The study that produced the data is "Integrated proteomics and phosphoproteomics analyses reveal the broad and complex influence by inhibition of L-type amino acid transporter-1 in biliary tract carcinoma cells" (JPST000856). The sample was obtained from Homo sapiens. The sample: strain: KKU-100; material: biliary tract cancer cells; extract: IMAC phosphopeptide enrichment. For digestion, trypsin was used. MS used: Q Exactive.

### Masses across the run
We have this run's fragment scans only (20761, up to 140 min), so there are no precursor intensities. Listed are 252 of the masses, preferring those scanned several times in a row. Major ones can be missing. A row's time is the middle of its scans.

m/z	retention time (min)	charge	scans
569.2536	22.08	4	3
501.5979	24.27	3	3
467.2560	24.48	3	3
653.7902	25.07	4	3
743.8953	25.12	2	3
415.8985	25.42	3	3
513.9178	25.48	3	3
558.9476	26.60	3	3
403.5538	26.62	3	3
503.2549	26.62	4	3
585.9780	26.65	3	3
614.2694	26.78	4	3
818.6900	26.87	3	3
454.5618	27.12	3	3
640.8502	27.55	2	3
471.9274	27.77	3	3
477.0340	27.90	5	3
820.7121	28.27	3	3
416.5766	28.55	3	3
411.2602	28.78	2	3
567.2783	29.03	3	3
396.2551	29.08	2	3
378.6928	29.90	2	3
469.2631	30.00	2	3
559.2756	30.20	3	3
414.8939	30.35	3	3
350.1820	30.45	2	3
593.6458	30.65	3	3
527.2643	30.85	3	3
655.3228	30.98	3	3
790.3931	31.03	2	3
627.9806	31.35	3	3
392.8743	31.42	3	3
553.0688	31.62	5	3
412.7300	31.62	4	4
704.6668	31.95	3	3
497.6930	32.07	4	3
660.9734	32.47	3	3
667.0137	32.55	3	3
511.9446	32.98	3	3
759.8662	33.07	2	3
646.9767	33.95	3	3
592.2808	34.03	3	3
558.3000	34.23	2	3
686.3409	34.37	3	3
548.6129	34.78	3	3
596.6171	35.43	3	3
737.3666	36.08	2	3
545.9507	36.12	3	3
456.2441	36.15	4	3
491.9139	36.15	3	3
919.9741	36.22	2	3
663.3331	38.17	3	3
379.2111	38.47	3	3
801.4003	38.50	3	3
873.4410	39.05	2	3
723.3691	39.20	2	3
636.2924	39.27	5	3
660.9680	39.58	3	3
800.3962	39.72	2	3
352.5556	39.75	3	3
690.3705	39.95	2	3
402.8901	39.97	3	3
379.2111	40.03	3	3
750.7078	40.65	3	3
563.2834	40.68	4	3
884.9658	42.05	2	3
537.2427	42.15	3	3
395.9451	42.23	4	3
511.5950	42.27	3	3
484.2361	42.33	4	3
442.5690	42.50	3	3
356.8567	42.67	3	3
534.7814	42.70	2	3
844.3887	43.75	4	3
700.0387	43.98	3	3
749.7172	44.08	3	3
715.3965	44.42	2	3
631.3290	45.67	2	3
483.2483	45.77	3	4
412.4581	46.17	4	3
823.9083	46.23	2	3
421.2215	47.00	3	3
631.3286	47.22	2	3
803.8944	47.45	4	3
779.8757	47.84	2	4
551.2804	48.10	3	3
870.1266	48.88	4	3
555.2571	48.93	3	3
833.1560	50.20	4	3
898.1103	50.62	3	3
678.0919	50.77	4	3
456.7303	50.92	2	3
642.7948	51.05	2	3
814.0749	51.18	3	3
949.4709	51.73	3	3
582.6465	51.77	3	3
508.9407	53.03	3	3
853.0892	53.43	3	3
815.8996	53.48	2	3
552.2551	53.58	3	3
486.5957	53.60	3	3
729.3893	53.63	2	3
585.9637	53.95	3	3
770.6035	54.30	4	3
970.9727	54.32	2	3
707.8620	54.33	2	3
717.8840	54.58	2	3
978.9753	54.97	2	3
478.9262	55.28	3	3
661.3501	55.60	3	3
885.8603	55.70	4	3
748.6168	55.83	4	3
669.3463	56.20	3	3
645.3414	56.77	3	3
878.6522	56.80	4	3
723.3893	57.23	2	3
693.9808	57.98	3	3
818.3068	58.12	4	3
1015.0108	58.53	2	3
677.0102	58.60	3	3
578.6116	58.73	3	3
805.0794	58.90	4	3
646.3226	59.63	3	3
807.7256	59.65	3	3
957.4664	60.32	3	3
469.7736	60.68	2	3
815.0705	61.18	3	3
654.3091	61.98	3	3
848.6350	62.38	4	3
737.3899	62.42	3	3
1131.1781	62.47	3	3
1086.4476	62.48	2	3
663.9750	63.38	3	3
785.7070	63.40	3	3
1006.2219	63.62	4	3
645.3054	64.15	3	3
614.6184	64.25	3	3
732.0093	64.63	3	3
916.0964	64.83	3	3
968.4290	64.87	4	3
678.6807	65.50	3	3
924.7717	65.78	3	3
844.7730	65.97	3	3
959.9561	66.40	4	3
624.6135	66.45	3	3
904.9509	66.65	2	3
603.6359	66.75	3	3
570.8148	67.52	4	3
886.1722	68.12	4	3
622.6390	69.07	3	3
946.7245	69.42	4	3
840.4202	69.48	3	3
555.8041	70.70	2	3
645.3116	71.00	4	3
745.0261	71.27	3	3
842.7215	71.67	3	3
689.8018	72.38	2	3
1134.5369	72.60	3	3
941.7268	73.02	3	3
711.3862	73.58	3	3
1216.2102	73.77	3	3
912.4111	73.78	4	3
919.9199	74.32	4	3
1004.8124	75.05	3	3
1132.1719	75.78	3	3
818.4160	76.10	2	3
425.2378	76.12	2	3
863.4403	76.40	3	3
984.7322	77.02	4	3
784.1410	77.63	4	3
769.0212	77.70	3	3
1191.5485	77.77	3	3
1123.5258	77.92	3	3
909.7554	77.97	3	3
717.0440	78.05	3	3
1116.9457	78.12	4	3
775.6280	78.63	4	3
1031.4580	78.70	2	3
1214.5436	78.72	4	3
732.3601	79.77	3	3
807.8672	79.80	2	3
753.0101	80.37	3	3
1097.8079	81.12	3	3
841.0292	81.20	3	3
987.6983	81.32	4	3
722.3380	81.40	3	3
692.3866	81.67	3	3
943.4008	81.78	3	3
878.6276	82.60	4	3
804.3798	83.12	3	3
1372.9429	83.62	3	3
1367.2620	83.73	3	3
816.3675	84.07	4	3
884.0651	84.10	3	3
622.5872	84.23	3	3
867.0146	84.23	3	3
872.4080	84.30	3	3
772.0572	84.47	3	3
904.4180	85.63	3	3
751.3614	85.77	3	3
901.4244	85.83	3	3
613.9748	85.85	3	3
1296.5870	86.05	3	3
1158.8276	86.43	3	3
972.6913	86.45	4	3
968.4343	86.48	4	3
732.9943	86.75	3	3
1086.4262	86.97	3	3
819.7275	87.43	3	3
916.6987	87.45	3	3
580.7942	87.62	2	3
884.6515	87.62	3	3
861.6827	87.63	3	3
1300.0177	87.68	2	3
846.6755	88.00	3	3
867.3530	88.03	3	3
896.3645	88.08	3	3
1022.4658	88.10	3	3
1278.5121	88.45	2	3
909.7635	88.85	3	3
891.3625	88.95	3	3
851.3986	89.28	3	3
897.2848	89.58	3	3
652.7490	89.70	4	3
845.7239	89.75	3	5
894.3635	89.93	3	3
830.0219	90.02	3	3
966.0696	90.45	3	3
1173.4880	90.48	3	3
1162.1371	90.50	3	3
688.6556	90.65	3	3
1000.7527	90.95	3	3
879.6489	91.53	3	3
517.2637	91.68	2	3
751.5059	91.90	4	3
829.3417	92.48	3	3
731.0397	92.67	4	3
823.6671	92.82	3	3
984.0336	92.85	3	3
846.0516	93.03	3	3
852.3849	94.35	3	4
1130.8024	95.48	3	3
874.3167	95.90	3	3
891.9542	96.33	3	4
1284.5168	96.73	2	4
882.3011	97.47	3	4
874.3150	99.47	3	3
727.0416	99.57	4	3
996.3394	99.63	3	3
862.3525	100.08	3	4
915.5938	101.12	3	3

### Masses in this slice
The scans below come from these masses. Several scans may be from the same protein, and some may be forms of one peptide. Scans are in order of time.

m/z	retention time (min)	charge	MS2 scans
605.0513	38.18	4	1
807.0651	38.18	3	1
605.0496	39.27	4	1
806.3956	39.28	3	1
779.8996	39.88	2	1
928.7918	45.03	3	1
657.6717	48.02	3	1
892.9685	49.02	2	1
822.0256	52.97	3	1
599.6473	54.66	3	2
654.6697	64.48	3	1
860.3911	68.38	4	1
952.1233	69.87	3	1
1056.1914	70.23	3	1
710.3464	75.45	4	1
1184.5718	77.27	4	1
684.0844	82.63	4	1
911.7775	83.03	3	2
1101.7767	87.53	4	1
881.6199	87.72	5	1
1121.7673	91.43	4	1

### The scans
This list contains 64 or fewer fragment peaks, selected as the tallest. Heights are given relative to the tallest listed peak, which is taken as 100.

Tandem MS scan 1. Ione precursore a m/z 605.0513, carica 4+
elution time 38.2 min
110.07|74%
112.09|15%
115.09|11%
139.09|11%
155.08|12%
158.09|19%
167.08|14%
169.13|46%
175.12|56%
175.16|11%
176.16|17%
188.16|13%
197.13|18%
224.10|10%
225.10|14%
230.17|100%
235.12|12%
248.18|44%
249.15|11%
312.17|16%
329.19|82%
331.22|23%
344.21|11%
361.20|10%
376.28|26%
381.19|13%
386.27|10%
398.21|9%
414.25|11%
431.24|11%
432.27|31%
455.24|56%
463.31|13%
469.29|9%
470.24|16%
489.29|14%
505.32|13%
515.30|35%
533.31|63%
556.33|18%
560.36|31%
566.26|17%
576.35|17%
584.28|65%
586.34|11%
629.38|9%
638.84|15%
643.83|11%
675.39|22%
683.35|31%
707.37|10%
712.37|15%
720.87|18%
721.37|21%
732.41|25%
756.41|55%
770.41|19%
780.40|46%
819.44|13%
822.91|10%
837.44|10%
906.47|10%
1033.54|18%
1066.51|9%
Peptide call: (tmt)-TTTAAGSSHSRPGVPVEGS(ph)PGR
Probability correct: 99%
Protein: Metal transporter CNNM3 (CNNM3, Q8NE01)
Peak labels:
230.17	cleaved tag
329.19	y3
110.07	immonium H
584.28	y6-H3PO4
533.31	b3
175.12	y1
455.24	y5-H3PO4
780.40	y8-H3PO4
169.13	int. VP-CO
515.30	b3-H2O
683.35	y7-H3PO4
432.27	b2
732.41	b6
331.22	b1
675.39	b5
721.37	b13^2+ isotope
770.41	b14^2+
158.09	y1-NH3
197.13	int. VP
720.87	b13^2+
1033.54	y11-H3PO4
566.26	y11^2+
312.17	y3-NH3
112.09	immonium R-NH3
638.84	y13-H3PO4^2+
225.10	int. SH
505.32	a3
819.44	b7
155.08	int. PG
586.34	b4-H2O
414.25	b2-H2O
643.83	b11^2+
822.91	y17-H3PO4^2+
906.47	b8
707.37	y14-H3PO4^2+
398.21	y4-H3PO4

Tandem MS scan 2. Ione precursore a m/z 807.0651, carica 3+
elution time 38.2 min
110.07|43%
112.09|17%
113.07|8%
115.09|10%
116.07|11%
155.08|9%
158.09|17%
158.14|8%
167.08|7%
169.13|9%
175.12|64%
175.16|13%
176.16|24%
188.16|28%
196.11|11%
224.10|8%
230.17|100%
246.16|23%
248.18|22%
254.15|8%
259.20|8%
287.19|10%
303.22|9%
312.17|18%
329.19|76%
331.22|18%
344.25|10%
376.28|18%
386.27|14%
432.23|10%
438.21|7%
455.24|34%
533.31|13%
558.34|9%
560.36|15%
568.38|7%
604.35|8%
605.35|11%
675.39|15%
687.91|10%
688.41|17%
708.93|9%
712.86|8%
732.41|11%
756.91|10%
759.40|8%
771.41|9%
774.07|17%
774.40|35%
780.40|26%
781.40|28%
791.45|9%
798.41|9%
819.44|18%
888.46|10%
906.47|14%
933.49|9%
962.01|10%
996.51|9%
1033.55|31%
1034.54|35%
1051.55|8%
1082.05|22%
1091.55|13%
Peptide call: (tmt)-TTTAAGSSHSRPGVPVEGS(ph)PGR at M+2
Probability correct: 95%
Protein: Metal transporter CNNM3 (CNNM3, Q8NE01)
Peak labels:
230.17	cleaved tag
329.19	y3
175.12	y1
110.07	immonium H
1034.54	y11-H3PO4 isotope
455.24	y5-H3PO4
1033.55	y11-H3PO4
781.40	y8-H3PO4 isotope
780.40	y8-H3PO4
331.22	b1
312.17	y3-NH3
819.44	b7
112.09	immonium R-NH3
158.09	y1-NH3
675.39	b5
906.47	b8
533.31	b3
605.35	b4 isotope
732.41	b6
888.46	b8-H2O
791.45	a7
303.22	a1
254.15	int. PGV
604.35	b4

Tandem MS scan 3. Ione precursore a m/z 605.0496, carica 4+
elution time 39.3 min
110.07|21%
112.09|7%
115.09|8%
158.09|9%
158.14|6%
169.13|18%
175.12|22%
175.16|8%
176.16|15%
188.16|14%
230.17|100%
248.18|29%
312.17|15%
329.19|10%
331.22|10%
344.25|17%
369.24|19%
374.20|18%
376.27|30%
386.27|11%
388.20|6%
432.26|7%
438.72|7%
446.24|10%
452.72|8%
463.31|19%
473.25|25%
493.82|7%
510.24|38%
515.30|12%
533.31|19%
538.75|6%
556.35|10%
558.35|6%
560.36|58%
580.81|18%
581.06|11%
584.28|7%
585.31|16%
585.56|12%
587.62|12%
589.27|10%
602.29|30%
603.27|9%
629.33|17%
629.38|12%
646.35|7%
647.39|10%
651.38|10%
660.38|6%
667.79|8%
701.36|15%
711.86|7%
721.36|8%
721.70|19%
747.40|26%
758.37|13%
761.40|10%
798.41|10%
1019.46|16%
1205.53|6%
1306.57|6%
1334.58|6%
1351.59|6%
Peptide call: (tmt)-TTTAAGSS(ph)HSRPGVPVEGSPGR
Probability correct: 35%
Competing matches: (tmt)-TTTAAGS(ph)SHSRPGVPVEGSPGR 30%; (tmt)-TTTAAGSSHS(ph)RPGVPVEGSPGR 20%
Protein: Metal transporter CNNM3 (CNNM3, Q8NE01)
Peak labels (best match):
230.17	cleaved tag
602.29	y6
473.25	y5
175.12	y1
110.07	immonium H
533.31	b3
312.17	y3-NH3
701.36	y7
515.30	b3-H2O
331.22	b1
798.41	y8
329.19	y3
761.40	b14-H3PO4^2+
158.09	y1-NH3
711.86	b13-H3PO4^2+
584.28	y6-H2O
112.09	immonium R-NH3
432.26	b2

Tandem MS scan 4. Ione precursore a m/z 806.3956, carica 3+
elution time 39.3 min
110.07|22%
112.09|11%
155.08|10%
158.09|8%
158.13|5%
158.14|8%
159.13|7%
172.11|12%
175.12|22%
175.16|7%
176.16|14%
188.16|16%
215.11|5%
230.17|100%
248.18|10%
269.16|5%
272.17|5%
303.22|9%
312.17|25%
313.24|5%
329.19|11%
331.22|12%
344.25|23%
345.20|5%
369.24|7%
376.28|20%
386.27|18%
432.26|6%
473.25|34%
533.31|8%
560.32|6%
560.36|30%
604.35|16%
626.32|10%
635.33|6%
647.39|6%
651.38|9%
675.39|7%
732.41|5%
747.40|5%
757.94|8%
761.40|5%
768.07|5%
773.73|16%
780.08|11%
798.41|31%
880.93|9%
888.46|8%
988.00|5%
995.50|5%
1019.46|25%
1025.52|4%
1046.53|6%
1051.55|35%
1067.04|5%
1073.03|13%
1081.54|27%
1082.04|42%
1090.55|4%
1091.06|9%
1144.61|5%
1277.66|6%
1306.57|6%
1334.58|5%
Same neutral mass as scan 1, in a different charge state. A modification may sit on another residue here, which would move the fragments between the two sites. Recurring here: that scan's b1, b2, b3, b5, b6, y1 and y3.
Peptide call: (tmt)-TTTAAGS(ph)SHSRPGVPVEGSPGR
Probability correct: 50%
Competing matches: (tmt)-TTTAAGSS(ph)HSRPGVPVEGSPGR 40%; (tmt)-TTTAAGSSHS(ph)RPGVPVEGSPGR 5%
Protein: Metal transporter CNNM3 (CNNM3, Q8NE01)
Peak labels (best match):
230.17	cleaved tag
1051.55	y11
473.25	y5
798.41	y8
312.17	y3-NH3
175.12	y1
110.07	immonium H
604.35	b4
773.73	precursor-H3PO4^3+
331.22	b1
329.19	y3
112.09	immonium R-NH3
303.22	a1
533.31	b3
158.09	y1-NH3
888.46	b8-H3PO4
675.39	b5
432.26	b2
1277.66	y13-NH3
647.39	a5
732.41	b6
215.11	y2-NH3
761.40	b14-H3PO4^2+
1025.52	b9-H3PO4

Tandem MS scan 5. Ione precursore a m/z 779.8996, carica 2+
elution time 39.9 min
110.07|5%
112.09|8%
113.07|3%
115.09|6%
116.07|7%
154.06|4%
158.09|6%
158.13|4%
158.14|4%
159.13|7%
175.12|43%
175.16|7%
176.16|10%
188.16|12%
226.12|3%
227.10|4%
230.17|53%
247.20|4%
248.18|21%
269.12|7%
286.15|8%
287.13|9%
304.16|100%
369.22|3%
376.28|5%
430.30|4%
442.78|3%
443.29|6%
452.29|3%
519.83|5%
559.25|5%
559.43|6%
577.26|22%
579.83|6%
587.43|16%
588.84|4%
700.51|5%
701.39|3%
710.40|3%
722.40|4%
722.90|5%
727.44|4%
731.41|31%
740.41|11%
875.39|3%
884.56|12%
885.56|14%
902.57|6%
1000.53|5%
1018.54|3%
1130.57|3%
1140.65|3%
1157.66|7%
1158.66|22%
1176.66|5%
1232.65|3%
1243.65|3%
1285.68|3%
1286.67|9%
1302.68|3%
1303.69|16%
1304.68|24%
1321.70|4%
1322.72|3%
Peptide call: (tmt)-K(tmt)LS(ph)DASDER
Probability correct: 98%
Protein: Protein FAM91A1 (FAM91A1, Q658Y4)
Peak labels:
304.16	y2
230.17	cleaved tag
175.12	y1
577.26	y5
587.43	b1
884.56	b4-H3PO4
287.13	y2-NH3
286.15	y2-H2O
112.09	immonium R-NH3
1157.66	b7-H3PO4
158.09	y1-NH3
559.43	a1
700.51	b2
559.25	y5-H2O
442.78	b4-H3PO4^2+

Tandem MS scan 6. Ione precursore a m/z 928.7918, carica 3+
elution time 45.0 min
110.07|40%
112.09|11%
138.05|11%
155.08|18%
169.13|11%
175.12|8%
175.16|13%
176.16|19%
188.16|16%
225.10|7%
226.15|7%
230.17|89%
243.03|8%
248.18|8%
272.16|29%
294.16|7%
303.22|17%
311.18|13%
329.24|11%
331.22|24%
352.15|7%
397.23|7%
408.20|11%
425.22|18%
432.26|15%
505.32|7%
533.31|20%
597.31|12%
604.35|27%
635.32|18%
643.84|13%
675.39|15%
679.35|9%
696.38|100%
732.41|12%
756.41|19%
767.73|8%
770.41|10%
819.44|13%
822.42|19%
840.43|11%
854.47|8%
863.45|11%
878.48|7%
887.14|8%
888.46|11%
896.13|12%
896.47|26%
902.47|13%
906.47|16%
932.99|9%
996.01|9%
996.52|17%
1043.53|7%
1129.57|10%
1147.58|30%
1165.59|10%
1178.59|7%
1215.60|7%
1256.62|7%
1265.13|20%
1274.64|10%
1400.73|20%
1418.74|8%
Against scan 1, the neutral mass is about 367.18 Da heavier. Recurring here: that scan's b2, b3, b5, b6, b7, b8, b11^2+ and b14^2+. Moved by the same mass: that scan's y3 to 696.38 (y7 here).
Peptide call: (tmt)-TTTAAGSSHSRPGVPVEGS(ph)PGRNPGV
Probability correct: 99%
Protein: Metal transporter CNNM3 (CNNM3, Q8NE01)
Peak labels:
696.38	y7
230.17	cleaved tag
110.07	immonium H
1147.58	y12-H3PO4
272.16	y3
604.35	b4
896.47	precursor-H3PO4^3+ isotope
331.22	b1
1400.73	y15-H3PO4
533.31	b3
822.42	y9-H3PO4
425.22	int. PGRN
155.08	int. PG
635.32	b11-NH3^2+
303.22	a1
996.52	b19-H3PO4^2+ isotope
906.47	b8
432.26	b2
675.39	b5
311.18	int. RPG
643.84	b11^2+
819.44	b7
896.13	precursor-H3PO4^3+
732.41	b6
112.09	immonium R-NH3
888.46	b8-H2O
770.41	b14^2+
679.35	y7-NH3
932.99	b17^2+
996.01	b19-H3PO4^2+
1043.53	b9
505.32	a3
225.10	int. SH
878.48	a8
1178.59	y25-H3PO4^2+

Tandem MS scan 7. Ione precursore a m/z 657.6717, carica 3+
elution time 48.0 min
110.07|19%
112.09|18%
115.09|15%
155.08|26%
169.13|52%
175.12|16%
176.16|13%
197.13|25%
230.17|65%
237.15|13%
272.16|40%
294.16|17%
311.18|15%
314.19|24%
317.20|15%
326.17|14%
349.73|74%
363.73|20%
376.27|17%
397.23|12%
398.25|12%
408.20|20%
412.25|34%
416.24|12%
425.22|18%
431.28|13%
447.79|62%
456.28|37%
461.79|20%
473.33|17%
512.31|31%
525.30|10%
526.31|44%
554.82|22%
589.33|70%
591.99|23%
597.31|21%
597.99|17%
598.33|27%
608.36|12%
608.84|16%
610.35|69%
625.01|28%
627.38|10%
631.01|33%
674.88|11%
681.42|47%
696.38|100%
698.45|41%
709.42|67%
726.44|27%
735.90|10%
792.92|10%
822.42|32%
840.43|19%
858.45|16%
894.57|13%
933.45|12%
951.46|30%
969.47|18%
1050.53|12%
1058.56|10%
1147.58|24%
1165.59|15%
Against scan 6, this peptide measures about 813.36 Da lighter. The peaks in common include scan 6's y3 and y7. Shifted by that mass, divided by the ion's charge: scan 6's b11^2+ to 237.15 (b2^2+ here), b14^2+ to 363.73 (b5^2+ here), b17^2+ to 526.31 (b8^2+ here).
Peptide call: (tmt)-SRPGVPVEGS(ph)PGRNPGV
Probability correct: 99%
Protein: Metal transporter CNNM3 (CNNM3, Q8NE01)
Peak labels:
696.38	y7
589.33	b10-H3PO4^2+
610.35	b4-NH3
709.42	b5-NH3
230.17	cleaved tag
169.13	int. VP-CO
526.31	b8^2+
698.45	a5
272.16	y3
456.28	b2-NH3
412.25	b6^2+
822.42	y9-H3PO4
951.46	y10-H3PO4
625.01	precursor-H3PO4^3+
726.44	b5
155.08	int. PG
197.13	int. VP
1147.58	y12-H3PO4
314.19	b4^2+
554.82	b9^2+
461.79	b7^2+
363.73	b5^2+
425.22	int. PGRN
112.09	immonium R-NH3
311.18	int. RPG
317.20	b1
326.17	int. PVE
237.15	b2^2+
1050.53	y11-H3PO4
627.38	b4

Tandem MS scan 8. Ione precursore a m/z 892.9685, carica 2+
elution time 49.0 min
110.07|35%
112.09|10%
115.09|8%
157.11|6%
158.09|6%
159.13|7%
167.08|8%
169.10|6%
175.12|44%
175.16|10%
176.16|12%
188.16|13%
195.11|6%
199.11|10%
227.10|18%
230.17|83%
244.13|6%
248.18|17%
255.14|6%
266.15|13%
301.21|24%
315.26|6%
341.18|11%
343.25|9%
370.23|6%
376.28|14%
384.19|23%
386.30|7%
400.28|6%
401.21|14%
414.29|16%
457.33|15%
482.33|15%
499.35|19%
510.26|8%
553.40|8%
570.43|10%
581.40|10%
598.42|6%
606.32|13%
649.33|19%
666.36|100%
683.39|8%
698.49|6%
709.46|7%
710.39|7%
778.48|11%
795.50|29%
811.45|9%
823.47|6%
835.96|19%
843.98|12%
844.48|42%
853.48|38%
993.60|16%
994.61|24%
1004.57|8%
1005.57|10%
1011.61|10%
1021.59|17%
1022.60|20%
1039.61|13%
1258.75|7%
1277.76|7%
Peptide call: (tmt)-LRVQS(ph)PEPPAPER
Probability correct: 99%
Protein: Protein scribble homolog (SCRIB, Q14160)
Peak labels:
666.36	y6
230.17	cleaved tag
175.12	y1
795.50	b5-H3PO4
384.19	y3-NH3
1022.60	b7-H3PO4 isotope
499.35	b2
649.33	y6-NH3
1021.59	b7-H3PO4
482.33	b2-NH3
401.21	y3
266.15	int. PPA
843.98	precursor-H3PO4^2+
581.40	b3-NH3
570.43	a3
112.09	immonium R-NH3
343.25	b1
709.46	b4-NH3
598.42	b3
157.11	y1-H2O
315.26	a1
158.09	y1-NH3

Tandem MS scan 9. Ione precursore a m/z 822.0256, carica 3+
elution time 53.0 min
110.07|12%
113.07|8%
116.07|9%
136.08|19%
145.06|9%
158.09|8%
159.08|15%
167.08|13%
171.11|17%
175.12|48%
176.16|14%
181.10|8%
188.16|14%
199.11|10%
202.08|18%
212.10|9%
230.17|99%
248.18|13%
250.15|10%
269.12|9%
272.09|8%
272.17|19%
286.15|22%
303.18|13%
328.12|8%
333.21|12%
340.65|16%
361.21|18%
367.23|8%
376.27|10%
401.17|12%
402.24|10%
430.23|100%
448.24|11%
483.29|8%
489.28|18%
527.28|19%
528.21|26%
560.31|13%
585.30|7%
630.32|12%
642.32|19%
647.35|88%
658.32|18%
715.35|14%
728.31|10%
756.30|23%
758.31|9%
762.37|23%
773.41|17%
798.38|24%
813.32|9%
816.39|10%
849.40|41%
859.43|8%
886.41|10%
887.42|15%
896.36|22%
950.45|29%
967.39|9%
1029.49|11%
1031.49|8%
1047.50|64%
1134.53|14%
Peptide call: (tmt)-MS(ph)PMGTASGSNSPTSDSASVQR
Probability correct: 99%
Protein: AN1-type zinc finger protein 5 (ZFAND5, O76080)
Peak labels:
430.23	b2-H3PO4
230.17	cleaved tag
647.35	y6
1047.50	y10
175.12	y1
849.40	y8
950.45	y9
528.21	b2
756.30	b4
762.37	y7
286.15	y2-NH3
896.36	b6-H2O
527.28	b3-H3PO4
202.08	int. SN
658.32	b4-H3PO4
361.21	b1
489.28	y4
171.11	int. PT-CO
159.08	int. GT
887.42	b7-H3PO4
715.35	b5-H3PO4
1134.53	y11
303.18	y2
560.31	y5
630.32	y6-NH3
333.21	a1
401.17	int. PTSD
1029.49	y10-H2O
199.11	int. PT
728.31	a4
402.24	y3
816.39	b6-H3PO4
967.39	b7-H2O
145.06	int. SG
813.32	b5
181.10	int. PT-H2O
158.09	y1-NH3
1031.49	b9-H3PO4

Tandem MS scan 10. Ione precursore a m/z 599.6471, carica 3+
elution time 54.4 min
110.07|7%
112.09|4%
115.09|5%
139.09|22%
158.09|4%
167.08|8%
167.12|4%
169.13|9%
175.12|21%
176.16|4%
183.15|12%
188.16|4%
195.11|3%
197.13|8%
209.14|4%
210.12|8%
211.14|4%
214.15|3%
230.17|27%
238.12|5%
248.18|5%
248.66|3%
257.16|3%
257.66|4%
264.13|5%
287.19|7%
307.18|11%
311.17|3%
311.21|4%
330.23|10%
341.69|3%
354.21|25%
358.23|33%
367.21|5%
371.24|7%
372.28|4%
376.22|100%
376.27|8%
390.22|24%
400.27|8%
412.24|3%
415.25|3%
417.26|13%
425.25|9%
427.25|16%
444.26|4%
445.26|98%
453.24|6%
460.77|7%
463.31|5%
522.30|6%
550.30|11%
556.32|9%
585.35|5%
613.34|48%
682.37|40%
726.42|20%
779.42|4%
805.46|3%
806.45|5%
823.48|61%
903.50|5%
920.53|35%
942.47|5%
Peptide call: (tmt)-QSPAS(ph)PPPLGGGAPVR
Probability correct: 98%
Protein: Protein scribble homolog (SCRIB, Q14160)
Peak labels:
445.26	b2
823.48	y9
682.37	b5-H3PO4
920.53	y10
358.23	b1
230.17	cleaved tag
354.21	y3-NH3
175.12	y1
726.42	y8
427.25	b2-H2O
417.26	a2
183.15	int. PL-CO
307.18	y7^2+
330.23	a1
169.13	int. PV-CO
425.25	y4-NH3
556.32	y6
197.13	int. PV
460.77	y10^2+
371.24	y3
453.24	int. PLGGGA
806.45	y9-NH3
903.50	y10-NH3
211.14	int. PL
779.42	b6-H3PO4
158.09	y1-NH3
167.12	int. PP-CO
112.09	immonium R-NH3
257.16	y2-NH3
195.11	int. PP
412.24	y9^2+

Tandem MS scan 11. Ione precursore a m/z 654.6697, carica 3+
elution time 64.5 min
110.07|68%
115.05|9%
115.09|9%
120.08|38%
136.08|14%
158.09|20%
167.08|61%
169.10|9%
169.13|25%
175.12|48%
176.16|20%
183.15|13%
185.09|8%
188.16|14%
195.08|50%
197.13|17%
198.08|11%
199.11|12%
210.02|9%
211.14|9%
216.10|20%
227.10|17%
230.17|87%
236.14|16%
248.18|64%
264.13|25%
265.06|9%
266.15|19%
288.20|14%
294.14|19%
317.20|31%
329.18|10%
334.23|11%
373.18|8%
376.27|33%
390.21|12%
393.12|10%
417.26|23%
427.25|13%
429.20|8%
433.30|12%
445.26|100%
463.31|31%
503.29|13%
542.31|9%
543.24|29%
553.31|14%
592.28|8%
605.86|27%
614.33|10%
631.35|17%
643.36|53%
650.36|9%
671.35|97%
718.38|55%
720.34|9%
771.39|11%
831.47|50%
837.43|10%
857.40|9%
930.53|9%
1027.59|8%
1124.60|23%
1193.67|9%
Peptide call: (tmt)-SQPEPS(ph)PVLSQLSQR
Probability correct: 99%
Protein: Ubiquitin-associated protein 2 (UBAP2, Q5T6F2)
Peak labels:
445.26	b2
671.35	b4
230.17	cleaved tag
718.38	y6
643.36	a4
831.47	y7
175.12	y1
317.20	b1
417.26	a2
158.09	y1-NH3
631.35	y5
427.25	b2-H2O
503.29	y4
390.21	y3
329.18	int. LSQ
614.33	y5-NH3
837.43	b6-H3PO4
930.53	y8
1193.67	y11-H3PO4
542.31	b3
373.18	y3-NH3
1027.59	y9

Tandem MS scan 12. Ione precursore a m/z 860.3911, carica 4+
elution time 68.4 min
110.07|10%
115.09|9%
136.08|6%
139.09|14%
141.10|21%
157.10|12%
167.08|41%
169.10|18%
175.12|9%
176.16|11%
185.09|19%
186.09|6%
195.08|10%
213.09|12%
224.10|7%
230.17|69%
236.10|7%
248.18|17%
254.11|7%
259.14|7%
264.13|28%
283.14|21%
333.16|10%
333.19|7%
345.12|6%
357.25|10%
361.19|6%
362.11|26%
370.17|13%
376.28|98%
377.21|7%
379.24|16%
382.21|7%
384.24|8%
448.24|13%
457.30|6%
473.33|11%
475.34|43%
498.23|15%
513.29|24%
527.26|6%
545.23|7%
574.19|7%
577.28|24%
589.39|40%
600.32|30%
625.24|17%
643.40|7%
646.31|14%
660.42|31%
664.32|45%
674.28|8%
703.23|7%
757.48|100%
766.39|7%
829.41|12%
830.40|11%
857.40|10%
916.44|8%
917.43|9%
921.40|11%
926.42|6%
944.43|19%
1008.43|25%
Peptide call: (tmt)-M(ox)AESPC(cam)SPSGQQPPS(ph)PPS(ph)PDELPANVK(tmt)
Probability correct: 40%
Competing matches: (tmt)-M(ox)AESPC(cam)SPS(ph)GQQPPS(ph)PPSPDELPANVK(tmt) 25%; (tmt)-M(ox)AESPC(cam)SPS(ph)GQQPPSPPS(ph)PDELPANVK(tmt) 15%
Protein: Protein scribble homolog (SCRIB, Q14160), if the peptide is right
Peak labels (best match):
757.48	y5
376.28	y1
230.17	cleaved tag
664.32	b4
475.34	y2
167.08	int. SP-H2O
589.39	y3
660.42	y4
600.32	b4-CH4SO
362.11	int. PPS(ph)
1008.43	b7
513.29	b3-CH4SO
577.28	b3
283.14	int. PAN
141.10	int. PA-CO
185.09	int. SP
944.43	b7-CH4SO
169.10	int. PA
379.24	y5^2+
498.23	int. PSGQQ
646.31	b4-H2O
370.17	int. PSGQ
448.24	b2
157.10	int. SP-CO
213.09	int. PD
921.40	b6
857.40	b6-CH4SO
384.24	b2-CH4SO
377.21	b1
382.21	int. PANV
574.19	int. PPS(ph)PD
643.40	y4-NH3
703.23	int. PPS(ph)PDE
345.12	int. SPC(cam)
186.09	int. GQ

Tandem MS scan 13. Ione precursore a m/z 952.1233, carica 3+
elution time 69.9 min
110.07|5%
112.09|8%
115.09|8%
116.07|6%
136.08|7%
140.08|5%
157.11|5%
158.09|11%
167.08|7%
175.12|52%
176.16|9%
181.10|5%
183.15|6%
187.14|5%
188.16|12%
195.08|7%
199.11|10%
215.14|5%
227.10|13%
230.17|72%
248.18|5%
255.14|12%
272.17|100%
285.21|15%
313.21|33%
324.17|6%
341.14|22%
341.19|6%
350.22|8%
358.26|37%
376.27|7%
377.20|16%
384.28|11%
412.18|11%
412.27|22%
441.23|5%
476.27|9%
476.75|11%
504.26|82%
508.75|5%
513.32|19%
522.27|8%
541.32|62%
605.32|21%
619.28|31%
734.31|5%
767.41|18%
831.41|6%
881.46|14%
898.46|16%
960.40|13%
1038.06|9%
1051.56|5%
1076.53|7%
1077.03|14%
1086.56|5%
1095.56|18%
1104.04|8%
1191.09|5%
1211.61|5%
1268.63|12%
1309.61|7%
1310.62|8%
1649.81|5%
Peptide call: (tmt)-M(ox)VEPENAVTITPLRPEDDYS(ph)PR
Probability correct: 99%
Protein: Protein scribble homolog (SCRIB, Q14160)
Peak labels:
272.17	y2
504.26	y4-H3PO4
230.17	cleaved tag
541.32	b3-CH4SO
175.12	y1
619.28	y5-H3PO4
412.27	b2-CH4SO
341.14	int. PEN
605.32	b3
767.41	b5-CH4SO
377.20	b1
881.46	b6-CH4SO
1077.03	y19-H3PO4^2+ isotope
960.40	y8-H3PO4
255.14	y2-NH3
158.09	y1-NH3
412.18	int. PENA
476.27	b2
112.09	immonium R-NH3
1076.53	y19-H3PO4^2+
136.08	immonium Y
831.41	b5
341.19	y3-H3PO4
1051.56	b8-CH4SO
157.11	y1-H2O
734.31	y6-H3PO4

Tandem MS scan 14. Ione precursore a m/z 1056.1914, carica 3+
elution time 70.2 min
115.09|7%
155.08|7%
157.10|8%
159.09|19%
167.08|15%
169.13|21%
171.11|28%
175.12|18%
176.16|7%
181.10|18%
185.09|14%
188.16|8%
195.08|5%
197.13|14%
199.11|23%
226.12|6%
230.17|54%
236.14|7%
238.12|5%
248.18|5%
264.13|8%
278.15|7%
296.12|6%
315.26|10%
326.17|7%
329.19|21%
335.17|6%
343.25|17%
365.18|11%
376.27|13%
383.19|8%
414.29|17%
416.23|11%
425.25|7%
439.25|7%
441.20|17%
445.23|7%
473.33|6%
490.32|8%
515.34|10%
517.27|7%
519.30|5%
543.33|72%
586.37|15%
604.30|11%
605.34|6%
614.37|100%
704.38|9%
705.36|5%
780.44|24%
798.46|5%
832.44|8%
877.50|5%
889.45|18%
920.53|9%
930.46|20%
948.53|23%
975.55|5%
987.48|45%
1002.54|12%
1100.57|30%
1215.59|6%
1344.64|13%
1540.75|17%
Peptide call: (tmt)-LAEAPS(ph)PAPTPSPTPVEDLGPQTSTSPGR
Probability correct: 85%
Competing matches: (tmt)-LAEAPSPAPT(ph)PSPTPVEDLGPQTSTSPGR 5%
Protein: Protein scribble homolog (SCRIB, Q14160)
Peak labels (best match):
614.37	b4
543.33	b3
230.17	cleaved tag
987.48	y10
1100.57	y11
171.11	int. LG
780.44	b6-H3PO4
948.53	b8-H3PO4
199.11	int. PT
329.19	y3
169.13	int. PV-CO
930.46	y9
181.10	int. PT-H2O
175.12	y1
414.29	b2
1540.75	y15
441.20	int. PVED
343.25	b1
167.08	int. PS-H2O
586.37	a4
185.09	int. PS
197.13	int. PV
1344.64	y13
604.30	y6
416.23	y4
515.34	a3
315.26	a1
383.19	int. PTPS
157.10	int. PS-CO
326.17	int. PVE
155.08	int. GP
517.27	y5
226.12	int. PQ
1215.59	y12
877.50	b7-H3PO4
705.36	y7

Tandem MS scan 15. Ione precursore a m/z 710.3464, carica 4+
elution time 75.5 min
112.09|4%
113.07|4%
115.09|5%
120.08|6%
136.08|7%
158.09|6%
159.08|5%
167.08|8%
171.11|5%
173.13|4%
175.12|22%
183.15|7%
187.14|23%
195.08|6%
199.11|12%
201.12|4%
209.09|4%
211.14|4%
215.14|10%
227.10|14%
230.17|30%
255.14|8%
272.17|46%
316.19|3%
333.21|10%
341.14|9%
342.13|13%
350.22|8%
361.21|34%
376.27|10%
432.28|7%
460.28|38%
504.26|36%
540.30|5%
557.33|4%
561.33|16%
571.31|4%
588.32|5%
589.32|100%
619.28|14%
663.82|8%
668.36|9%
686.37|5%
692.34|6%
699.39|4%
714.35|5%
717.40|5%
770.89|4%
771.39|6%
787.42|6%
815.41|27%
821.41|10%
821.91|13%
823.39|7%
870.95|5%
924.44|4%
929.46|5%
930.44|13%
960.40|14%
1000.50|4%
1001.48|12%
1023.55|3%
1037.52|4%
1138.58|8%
Against scan 13, the neutral mass is about 15.99 Da lighter. Recurring here: scan 13's y1 and y2. Moved by the same mass: that scan's b1 to 361.21, b2 to 460.28, b3 to 589.32, b5 to 815.41.
Peptide call: (tmt)-MVEPENAVTITPLRPEDDYS(ph)PR
Probability correct: 99%
Protein: Protein scribble homolog (SCRIB, Q14160)
Peak labels:
589.32	b3
272.17	y2
460.28	b2
504.26	y4-H3PO4
361.21	b1
230.17	cleaved tag
815.41	b5
187.14	int. TI-CO
175.12	y1
561.33	a3
960.40	y8-H3PO4
227.10	int. EP
619.28	y5-H3PO4
342.13	int. PED
821.91	y14-H3PO4^2+ isotope
199.11	int. TP
215.14	int. TI
821.41	y14-H3PO4^2+
333.21	a1
341.14	int. PEN
668.36	b4-H2O
663.82	y11-H3PO4^2+
255.14	y2-NH3
136.08	immonium Y
432.28	a2
183.15	int. PL-CO
787.42	a5
158.09	y1-NH3
771.39	y13-H3PO4^2+ isotope
870.95	y15-H3PO4^2+
686.37	b4
714.35	y12-H3PO4^2+
929.46	b6
171.11	int. AV
209.09	int. EP-H2O
112.09	immonium R-NH3
211.14	int. PL
1000.50	b7
571.31	b3-H2O
201.12	int. VT
770.89	y13-H3PO4^2+
173.13	int. VT-CO
316.19	int. TIT

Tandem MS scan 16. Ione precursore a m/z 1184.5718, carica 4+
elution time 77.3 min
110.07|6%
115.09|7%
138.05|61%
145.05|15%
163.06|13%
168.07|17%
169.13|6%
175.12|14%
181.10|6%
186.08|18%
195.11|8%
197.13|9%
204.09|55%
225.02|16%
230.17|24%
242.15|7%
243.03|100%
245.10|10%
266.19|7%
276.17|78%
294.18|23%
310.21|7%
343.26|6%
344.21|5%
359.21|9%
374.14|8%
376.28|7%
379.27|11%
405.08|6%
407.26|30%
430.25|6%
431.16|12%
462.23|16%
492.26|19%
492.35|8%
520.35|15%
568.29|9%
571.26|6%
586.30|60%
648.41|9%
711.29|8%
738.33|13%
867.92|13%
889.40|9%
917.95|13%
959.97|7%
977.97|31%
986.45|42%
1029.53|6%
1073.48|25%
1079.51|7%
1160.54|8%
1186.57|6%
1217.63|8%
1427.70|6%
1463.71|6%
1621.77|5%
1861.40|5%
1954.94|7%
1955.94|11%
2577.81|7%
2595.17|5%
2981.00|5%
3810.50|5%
Peptide call: no reliable match

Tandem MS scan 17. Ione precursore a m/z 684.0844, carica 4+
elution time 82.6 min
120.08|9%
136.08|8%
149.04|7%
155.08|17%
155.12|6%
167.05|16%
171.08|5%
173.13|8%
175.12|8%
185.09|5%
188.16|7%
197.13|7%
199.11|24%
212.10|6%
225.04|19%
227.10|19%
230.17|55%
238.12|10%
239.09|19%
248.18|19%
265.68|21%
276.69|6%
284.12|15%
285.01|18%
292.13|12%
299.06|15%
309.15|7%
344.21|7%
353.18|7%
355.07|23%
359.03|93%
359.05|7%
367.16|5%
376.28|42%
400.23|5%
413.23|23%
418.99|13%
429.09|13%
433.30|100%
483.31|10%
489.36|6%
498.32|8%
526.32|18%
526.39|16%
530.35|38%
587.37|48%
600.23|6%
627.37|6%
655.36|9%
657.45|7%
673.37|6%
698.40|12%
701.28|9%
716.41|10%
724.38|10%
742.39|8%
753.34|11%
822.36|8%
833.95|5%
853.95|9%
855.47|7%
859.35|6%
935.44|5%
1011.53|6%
Peptide call: (tmt)-NS(ph)LESISSIDRELS(ph)PEGPGK(tmt)
Probability correct: 55%
Competing matches: (tmt)-NS(ph)LESISS(ph)IDRELSPEGPGK(tmt) 20%; (tmt)-NS(ph)LESIS(ph)SIDRELSPEGPGK(tmt) 20%
Protein: Protein scribble homolog (SCRIB, Q14160)
Peak labels (best match):
433.30	y2
230.17	cleaved tag
587.37	y4
376.28	y1
530.35	y3
413.23	b2-H3PO4
265.68	y3^2+
526.32	b3-H3PO4
284.12	int. PEG
698.40	y5-H2O
753.34	b4
716.41	y5
655.36	b4-H3PO4
742.39	b5-H3PO4
822.36	b5-H2O
855.47	b6-H3PO4
344.21	b1
212.10	int. GPG
935.44	b6-H2O

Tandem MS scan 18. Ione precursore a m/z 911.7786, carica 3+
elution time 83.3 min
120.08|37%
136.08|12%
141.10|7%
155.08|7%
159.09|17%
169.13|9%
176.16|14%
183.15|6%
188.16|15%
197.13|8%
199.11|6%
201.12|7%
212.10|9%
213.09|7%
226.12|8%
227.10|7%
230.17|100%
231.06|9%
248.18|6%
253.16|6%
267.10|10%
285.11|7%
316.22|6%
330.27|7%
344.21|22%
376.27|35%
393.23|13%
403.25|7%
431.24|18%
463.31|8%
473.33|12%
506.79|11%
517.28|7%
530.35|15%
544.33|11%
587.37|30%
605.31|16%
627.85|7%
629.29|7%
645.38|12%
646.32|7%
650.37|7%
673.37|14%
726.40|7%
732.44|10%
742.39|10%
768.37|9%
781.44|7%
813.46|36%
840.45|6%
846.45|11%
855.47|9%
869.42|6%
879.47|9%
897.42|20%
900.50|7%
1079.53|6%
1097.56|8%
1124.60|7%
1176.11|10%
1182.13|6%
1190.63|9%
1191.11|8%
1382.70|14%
Peptide call: (tmt)-NSLES(ph)IS(ph)SIDRELSPEGPGK(tmt)
Probability correct: 40%
Competing matches: (tmt)-NSLES(ph)ISS(ph)IDRELSPEGPGK(tmt) 35%; (tmt)-NSLES(ph)ISSIDRELS(ph)PEGPGK(tmt) 10%; (tmt)-NSLESIS(ph)S(ph)IDRELSPEGPGK(tmt) 5%
Protein: Protein scribble homolog (SCRIB, Q14160)
Peak labels (best match):
230.17	cleaved tag
813.46	y6
376.27	y1
587.37	y4
344.21	b1
431.24	b2
530.35	y3
673.37	b4
645.38	a4
544.33	b3
742.39	b5-H3PO4
212.10	int. GPG
855.47	b6-H3PO4
403.25	a2
1124.60	y9-H2O
900.50	y7
316.22	a1

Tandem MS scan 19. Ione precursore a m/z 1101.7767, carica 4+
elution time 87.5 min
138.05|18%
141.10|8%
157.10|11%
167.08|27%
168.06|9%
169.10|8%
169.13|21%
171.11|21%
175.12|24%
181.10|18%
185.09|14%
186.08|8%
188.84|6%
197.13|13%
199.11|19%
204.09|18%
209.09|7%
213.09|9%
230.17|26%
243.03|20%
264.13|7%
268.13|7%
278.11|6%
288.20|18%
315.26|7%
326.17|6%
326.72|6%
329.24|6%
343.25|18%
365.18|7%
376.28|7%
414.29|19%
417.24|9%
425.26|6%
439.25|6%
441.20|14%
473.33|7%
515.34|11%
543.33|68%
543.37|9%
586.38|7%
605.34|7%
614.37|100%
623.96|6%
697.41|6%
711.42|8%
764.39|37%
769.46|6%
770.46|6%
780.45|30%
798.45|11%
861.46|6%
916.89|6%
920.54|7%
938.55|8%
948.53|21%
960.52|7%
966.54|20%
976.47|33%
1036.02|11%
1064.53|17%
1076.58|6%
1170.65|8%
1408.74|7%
Peptide call: (tmt)-LAEAPSPAPT(ph)PSPTPVEDLGPQTSTSPGRLS(ph)PDFAEELR
Probability correct: 10%
Competing matches: (tmt)-LAEAPSPAPT(ph)PS(ph)PTPVEDLGPQTSTSPGRLSPDFAEELR 10%; (tmt)-LAEAPSPAPTPS(ph)PTPVEDLGPQTSTSPGRLS(ph)PDFAEELR 10%; (tmt)-LAEAPSPAPT(ph)PSPT(ph)PVEDLGPQTSTSPGRLSPDFAEELR 5%
Protein: a variant or close relative of Protein scribble homolog (SCRIB, Q14160), if the peptide is right
Peak labels (best match):
614.37	b4
543.33	b3
764.39	y6
976.47	y8
780.45	b6-H2O
167.08	int. PS-H2O
230.17	cleaved tag
175.12	y1
171.11	int. LG
169.13	int. PV-CO
948.53	b8-H2O
966.54	b8
414.29	b2
199.11	int. PT
343.25	b1
181.10	int. PT-H2O
288.20	y2
185.09	int. PS
441.20	int. PVED
197.13	int. PV
798.45	b6
515.34	a3
157.10	int. PS-CO
417.24	y3
213.09	int. PD
711.42	b5
938.55	a8
141.10	int. AP-CO
169.10	int. AP
315.26	a1
586.38	a4
770.46	a6
326.17	int. PVE

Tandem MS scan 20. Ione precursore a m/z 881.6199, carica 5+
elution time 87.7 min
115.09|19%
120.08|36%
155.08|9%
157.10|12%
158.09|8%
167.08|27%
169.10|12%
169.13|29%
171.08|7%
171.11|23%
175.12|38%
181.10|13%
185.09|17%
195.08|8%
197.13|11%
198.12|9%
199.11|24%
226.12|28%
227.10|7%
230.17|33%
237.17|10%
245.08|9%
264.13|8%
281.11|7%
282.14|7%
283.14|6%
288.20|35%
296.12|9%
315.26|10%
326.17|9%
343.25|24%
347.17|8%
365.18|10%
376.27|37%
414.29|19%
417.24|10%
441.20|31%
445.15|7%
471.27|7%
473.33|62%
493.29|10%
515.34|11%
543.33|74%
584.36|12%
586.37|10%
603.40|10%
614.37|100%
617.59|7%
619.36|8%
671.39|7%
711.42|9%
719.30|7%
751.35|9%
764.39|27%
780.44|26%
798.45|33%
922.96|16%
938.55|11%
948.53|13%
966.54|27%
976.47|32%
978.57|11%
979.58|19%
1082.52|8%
Peptide call: (tmt)-LAEAPSPAPT(ph)PSPTPVEDLGPQTSTSPGRLS(ph)PDFAEELR
Probability correct: 20%
Competing matches: (tmt)-LAEAPSPAPTPS(ph)PTPVEDLGPQTSTSPGRLS(ph)PDFAEELR 15%; (tmt)-LAEAPSPAPTPSPT(ph)PVEDLGPQTSTSPGRLS(ph)PDFAEELR 10%; (tmt)-LAEAPSPAPT(ph)PSPTPVEDLGPQTSTS(ph)PGRLSPDFAEELR 10%
Protein: a variant or close relative of Protein scribble homolog (SCRIB, Q14160), if the peptide is right
Peak labels (best match):
614.37	b4
543.33	b3
175.12	y1
120.08	immonium F
288.20	y2
230.17	cleaved tag
798.45	b6
976.47	y8
441.20	int. PVED
169.13	int. PV-CO
226.12	int. PQ
764.39	y6
966.54	b8
167.08	int. PS-H2O
780.44	b6-H2O
199.11	int. PT
343.25	b1
171.11	int. LG
414.29	b2
185.09	int. PS
922.96	y17-H3PO4^2+
181.10	int. PT-H2O
948.53	b8-H2O
169.10	int. AP
157.10	int. PS-CO
938.55	a8
197.13	int. PV
515.34	a3
586.37	a4
417.24	y3
315.26	a1
326.17	int. PVE
711.42	b5
198.12	int. PQ-CO
155.08	int. GP
245.08	int. ED
264.13	int. PSP-H2O
158.09	y1-NH3
282.14	int. PSP
283.14	int. GPQ

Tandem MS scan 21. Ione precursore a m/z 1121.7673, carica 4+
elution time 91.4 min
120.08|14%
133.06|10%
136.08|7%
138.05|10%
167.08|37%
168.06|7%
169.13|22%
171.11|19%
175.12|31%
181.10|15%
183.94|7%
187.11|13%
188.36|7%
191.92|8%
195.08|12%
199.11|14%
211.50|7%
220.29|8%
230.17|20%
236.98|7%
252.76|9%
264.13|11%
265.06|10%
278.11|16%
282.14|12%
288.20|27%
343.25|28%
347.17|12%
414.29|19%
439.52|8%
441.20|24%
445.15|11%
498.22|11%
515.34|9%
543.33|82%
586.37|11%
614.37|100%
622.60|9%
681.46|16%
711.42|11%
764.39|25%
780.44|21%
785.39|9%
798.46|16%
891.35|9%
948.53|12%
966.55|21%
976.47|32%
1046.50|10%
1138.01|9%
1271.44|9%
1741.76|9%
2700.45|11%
Peptide call: (tmt)-LAEAPSPAPT(ph)PS(ph)PTPVEDLGPQTSTSPGRLS(ph)PDFAEELR
Probability correct: 10%
Competing matches: (tmt)-LAEAPSPAPT(ph)PSPTPVEDLGPQTSTS(ph)PGRLS(ph)PDFAEELR 5%; (tmt)-LAEAPSPAPT(ph)PSPT(ph)PVEDLGPQTSTSPGRLS(ph)PDFAEELR 5%; (tmt)-LAEAPSPAPTPS(ph)PTPVEDLGPQTSTS(ph)PGRLS(ph)PDFAEELR 5%
Protein: a variant or close relative of Protein scribble homolog (SCRIB, Q14160), if the peptide is right
Peak labels (best match):
614.37	b4
543.33	b3
976.47	y8
175.12	y1
343.25	b1
288.20	y2
764.39	y6
441.20	int. PVED
780.44	b6-H2O
966.55	b8
230.17	cleaved tag
171.11	int. LG
414.29	b2
798.46	b6
181.10	int. PT-H2O
120.08	immonium F
199.11	int. PT
948.53	b8-H2O
282.14	int. PSP
711.42	b5
586.37	a4
264.13	int. PSP-H2O
265.06	int. PS(ph)
515.34	a3

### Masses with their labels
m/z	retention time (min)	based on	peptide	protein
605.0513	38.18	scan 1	(tmt)-TTTAAGSSHSRPGVPVEGS(ph)PGR	CNNM3
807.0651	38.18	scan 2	(tmt)-TTTAAGSSHSRPGVPVEGS(ph)PGR at M+2	CNNM3
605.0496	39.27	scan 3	(tmt)-TTTAAGSS(ph)HSRPGVPVEGSPGR (site uncertain)	CNNM3
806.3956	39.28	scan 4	(tmt)-TTTAAGS(ph)SHSRPGVPVEGSPGR (site uncertain)	CNNM3
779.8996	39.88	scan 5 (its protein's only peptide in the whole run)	(tmt)-K(tmt)LS(ph)DASDER	FAM91A1 (rests on one peptide)
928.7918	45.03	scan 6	(tmt)-TTTAAGSSHSRPGVPVEGS(ph)PGRNPGV	CNNM3
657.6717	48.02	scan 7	(tmt)-SRPGVPVEGS(ph)PGRNPGV	CNNM3
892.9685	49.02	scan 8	(tmt)-LRVQS(ph)PEPPAPER	SCRIB
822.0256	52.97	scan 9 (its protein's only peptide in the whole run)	(tmt)-MS(ph)PMGTASGSNSPTSDSASVQR	ZFAND5 (rests on one peptide)
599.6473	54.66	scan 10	(tmt)-QSPAS(ph)PPPLGGGAPVR	SCRIB
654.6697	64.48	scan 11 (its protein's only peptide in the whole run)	(tmt)-SQPEPS(ph)PVLSQLSQR	UBAP2 (rests on one peptide)
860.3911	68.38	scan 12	(tmt)-M(ox)AESPC(cam)SPSGQQPPS(ph)PPS(ph)PDELPANVK(tmt) (only a guess)	SCRIB, if the peptide is right
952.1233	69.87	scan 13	(tmt)-M(ox)VEPENAVTITPLRPEDDYS(ph)PR	SCRIB
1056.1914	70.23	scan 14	(tmt)-LAEAPS(ph)PAPTPSPTPVEDLGPQTSTSPGR (site uncertain)	SCRIB
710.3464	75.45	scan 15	(tmt)-MVEPENAVTITPLRPEDDYS(ph)PR	SCRIB
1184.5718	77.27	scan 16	unassigned	-
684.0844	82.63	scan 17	(tmt)-NS(ph)LESISSIDRELS(ph)PEGPGK(tmt) (site uncertain)	SCRIB
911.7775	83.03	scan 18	(tmt)-NSLES(ph)IS(ph)SIDRELSPEGPGK(tmt) (site uncertain)	SCRIB
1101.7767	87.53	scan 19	(tmt)-LAEAPSPAPT(ph)PSPTPVEDLGPQTSTSPGRLS(ph)PDFAEELR (only a guess)	a variant or close relative of SCRIB, if the peptide is right
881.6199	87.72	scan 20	(tmt)-LAEAPSPAPT(ph)PSPTPVEDLGPQTSTSPGRLS(ph)PDFAEELR (only a guess)	a variant or close relative of SCRIB, if the peptide is right
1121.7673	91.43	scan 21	(tmt)-LAEAPSPAPT(ph)PS(ph)PTPVEDLGPQTSTSPGRLS(ph)PDFAEELR (only a guess)	a variant or close relative of SCRIB, if the peptide is right

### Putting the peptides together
- Scans 1, 2, 3, 4, 6 and 7: 3 peptides of Metal transporter CNNM3 (CNNM3, Q8NE01). These scans cover residues 682-707 of its 707 residues.
- Scans 8, 10, 13, 14, 15, 17 and 18: 5 peptides of Protein scribble homolog (SCRIB, Q14160). These scans cover residues 816-837, 1219-1238, 1444-1459, 1471-1483 and 1536-1564 of its 1655 residues. Scans 12, 19, 20 and 21 may belong here too.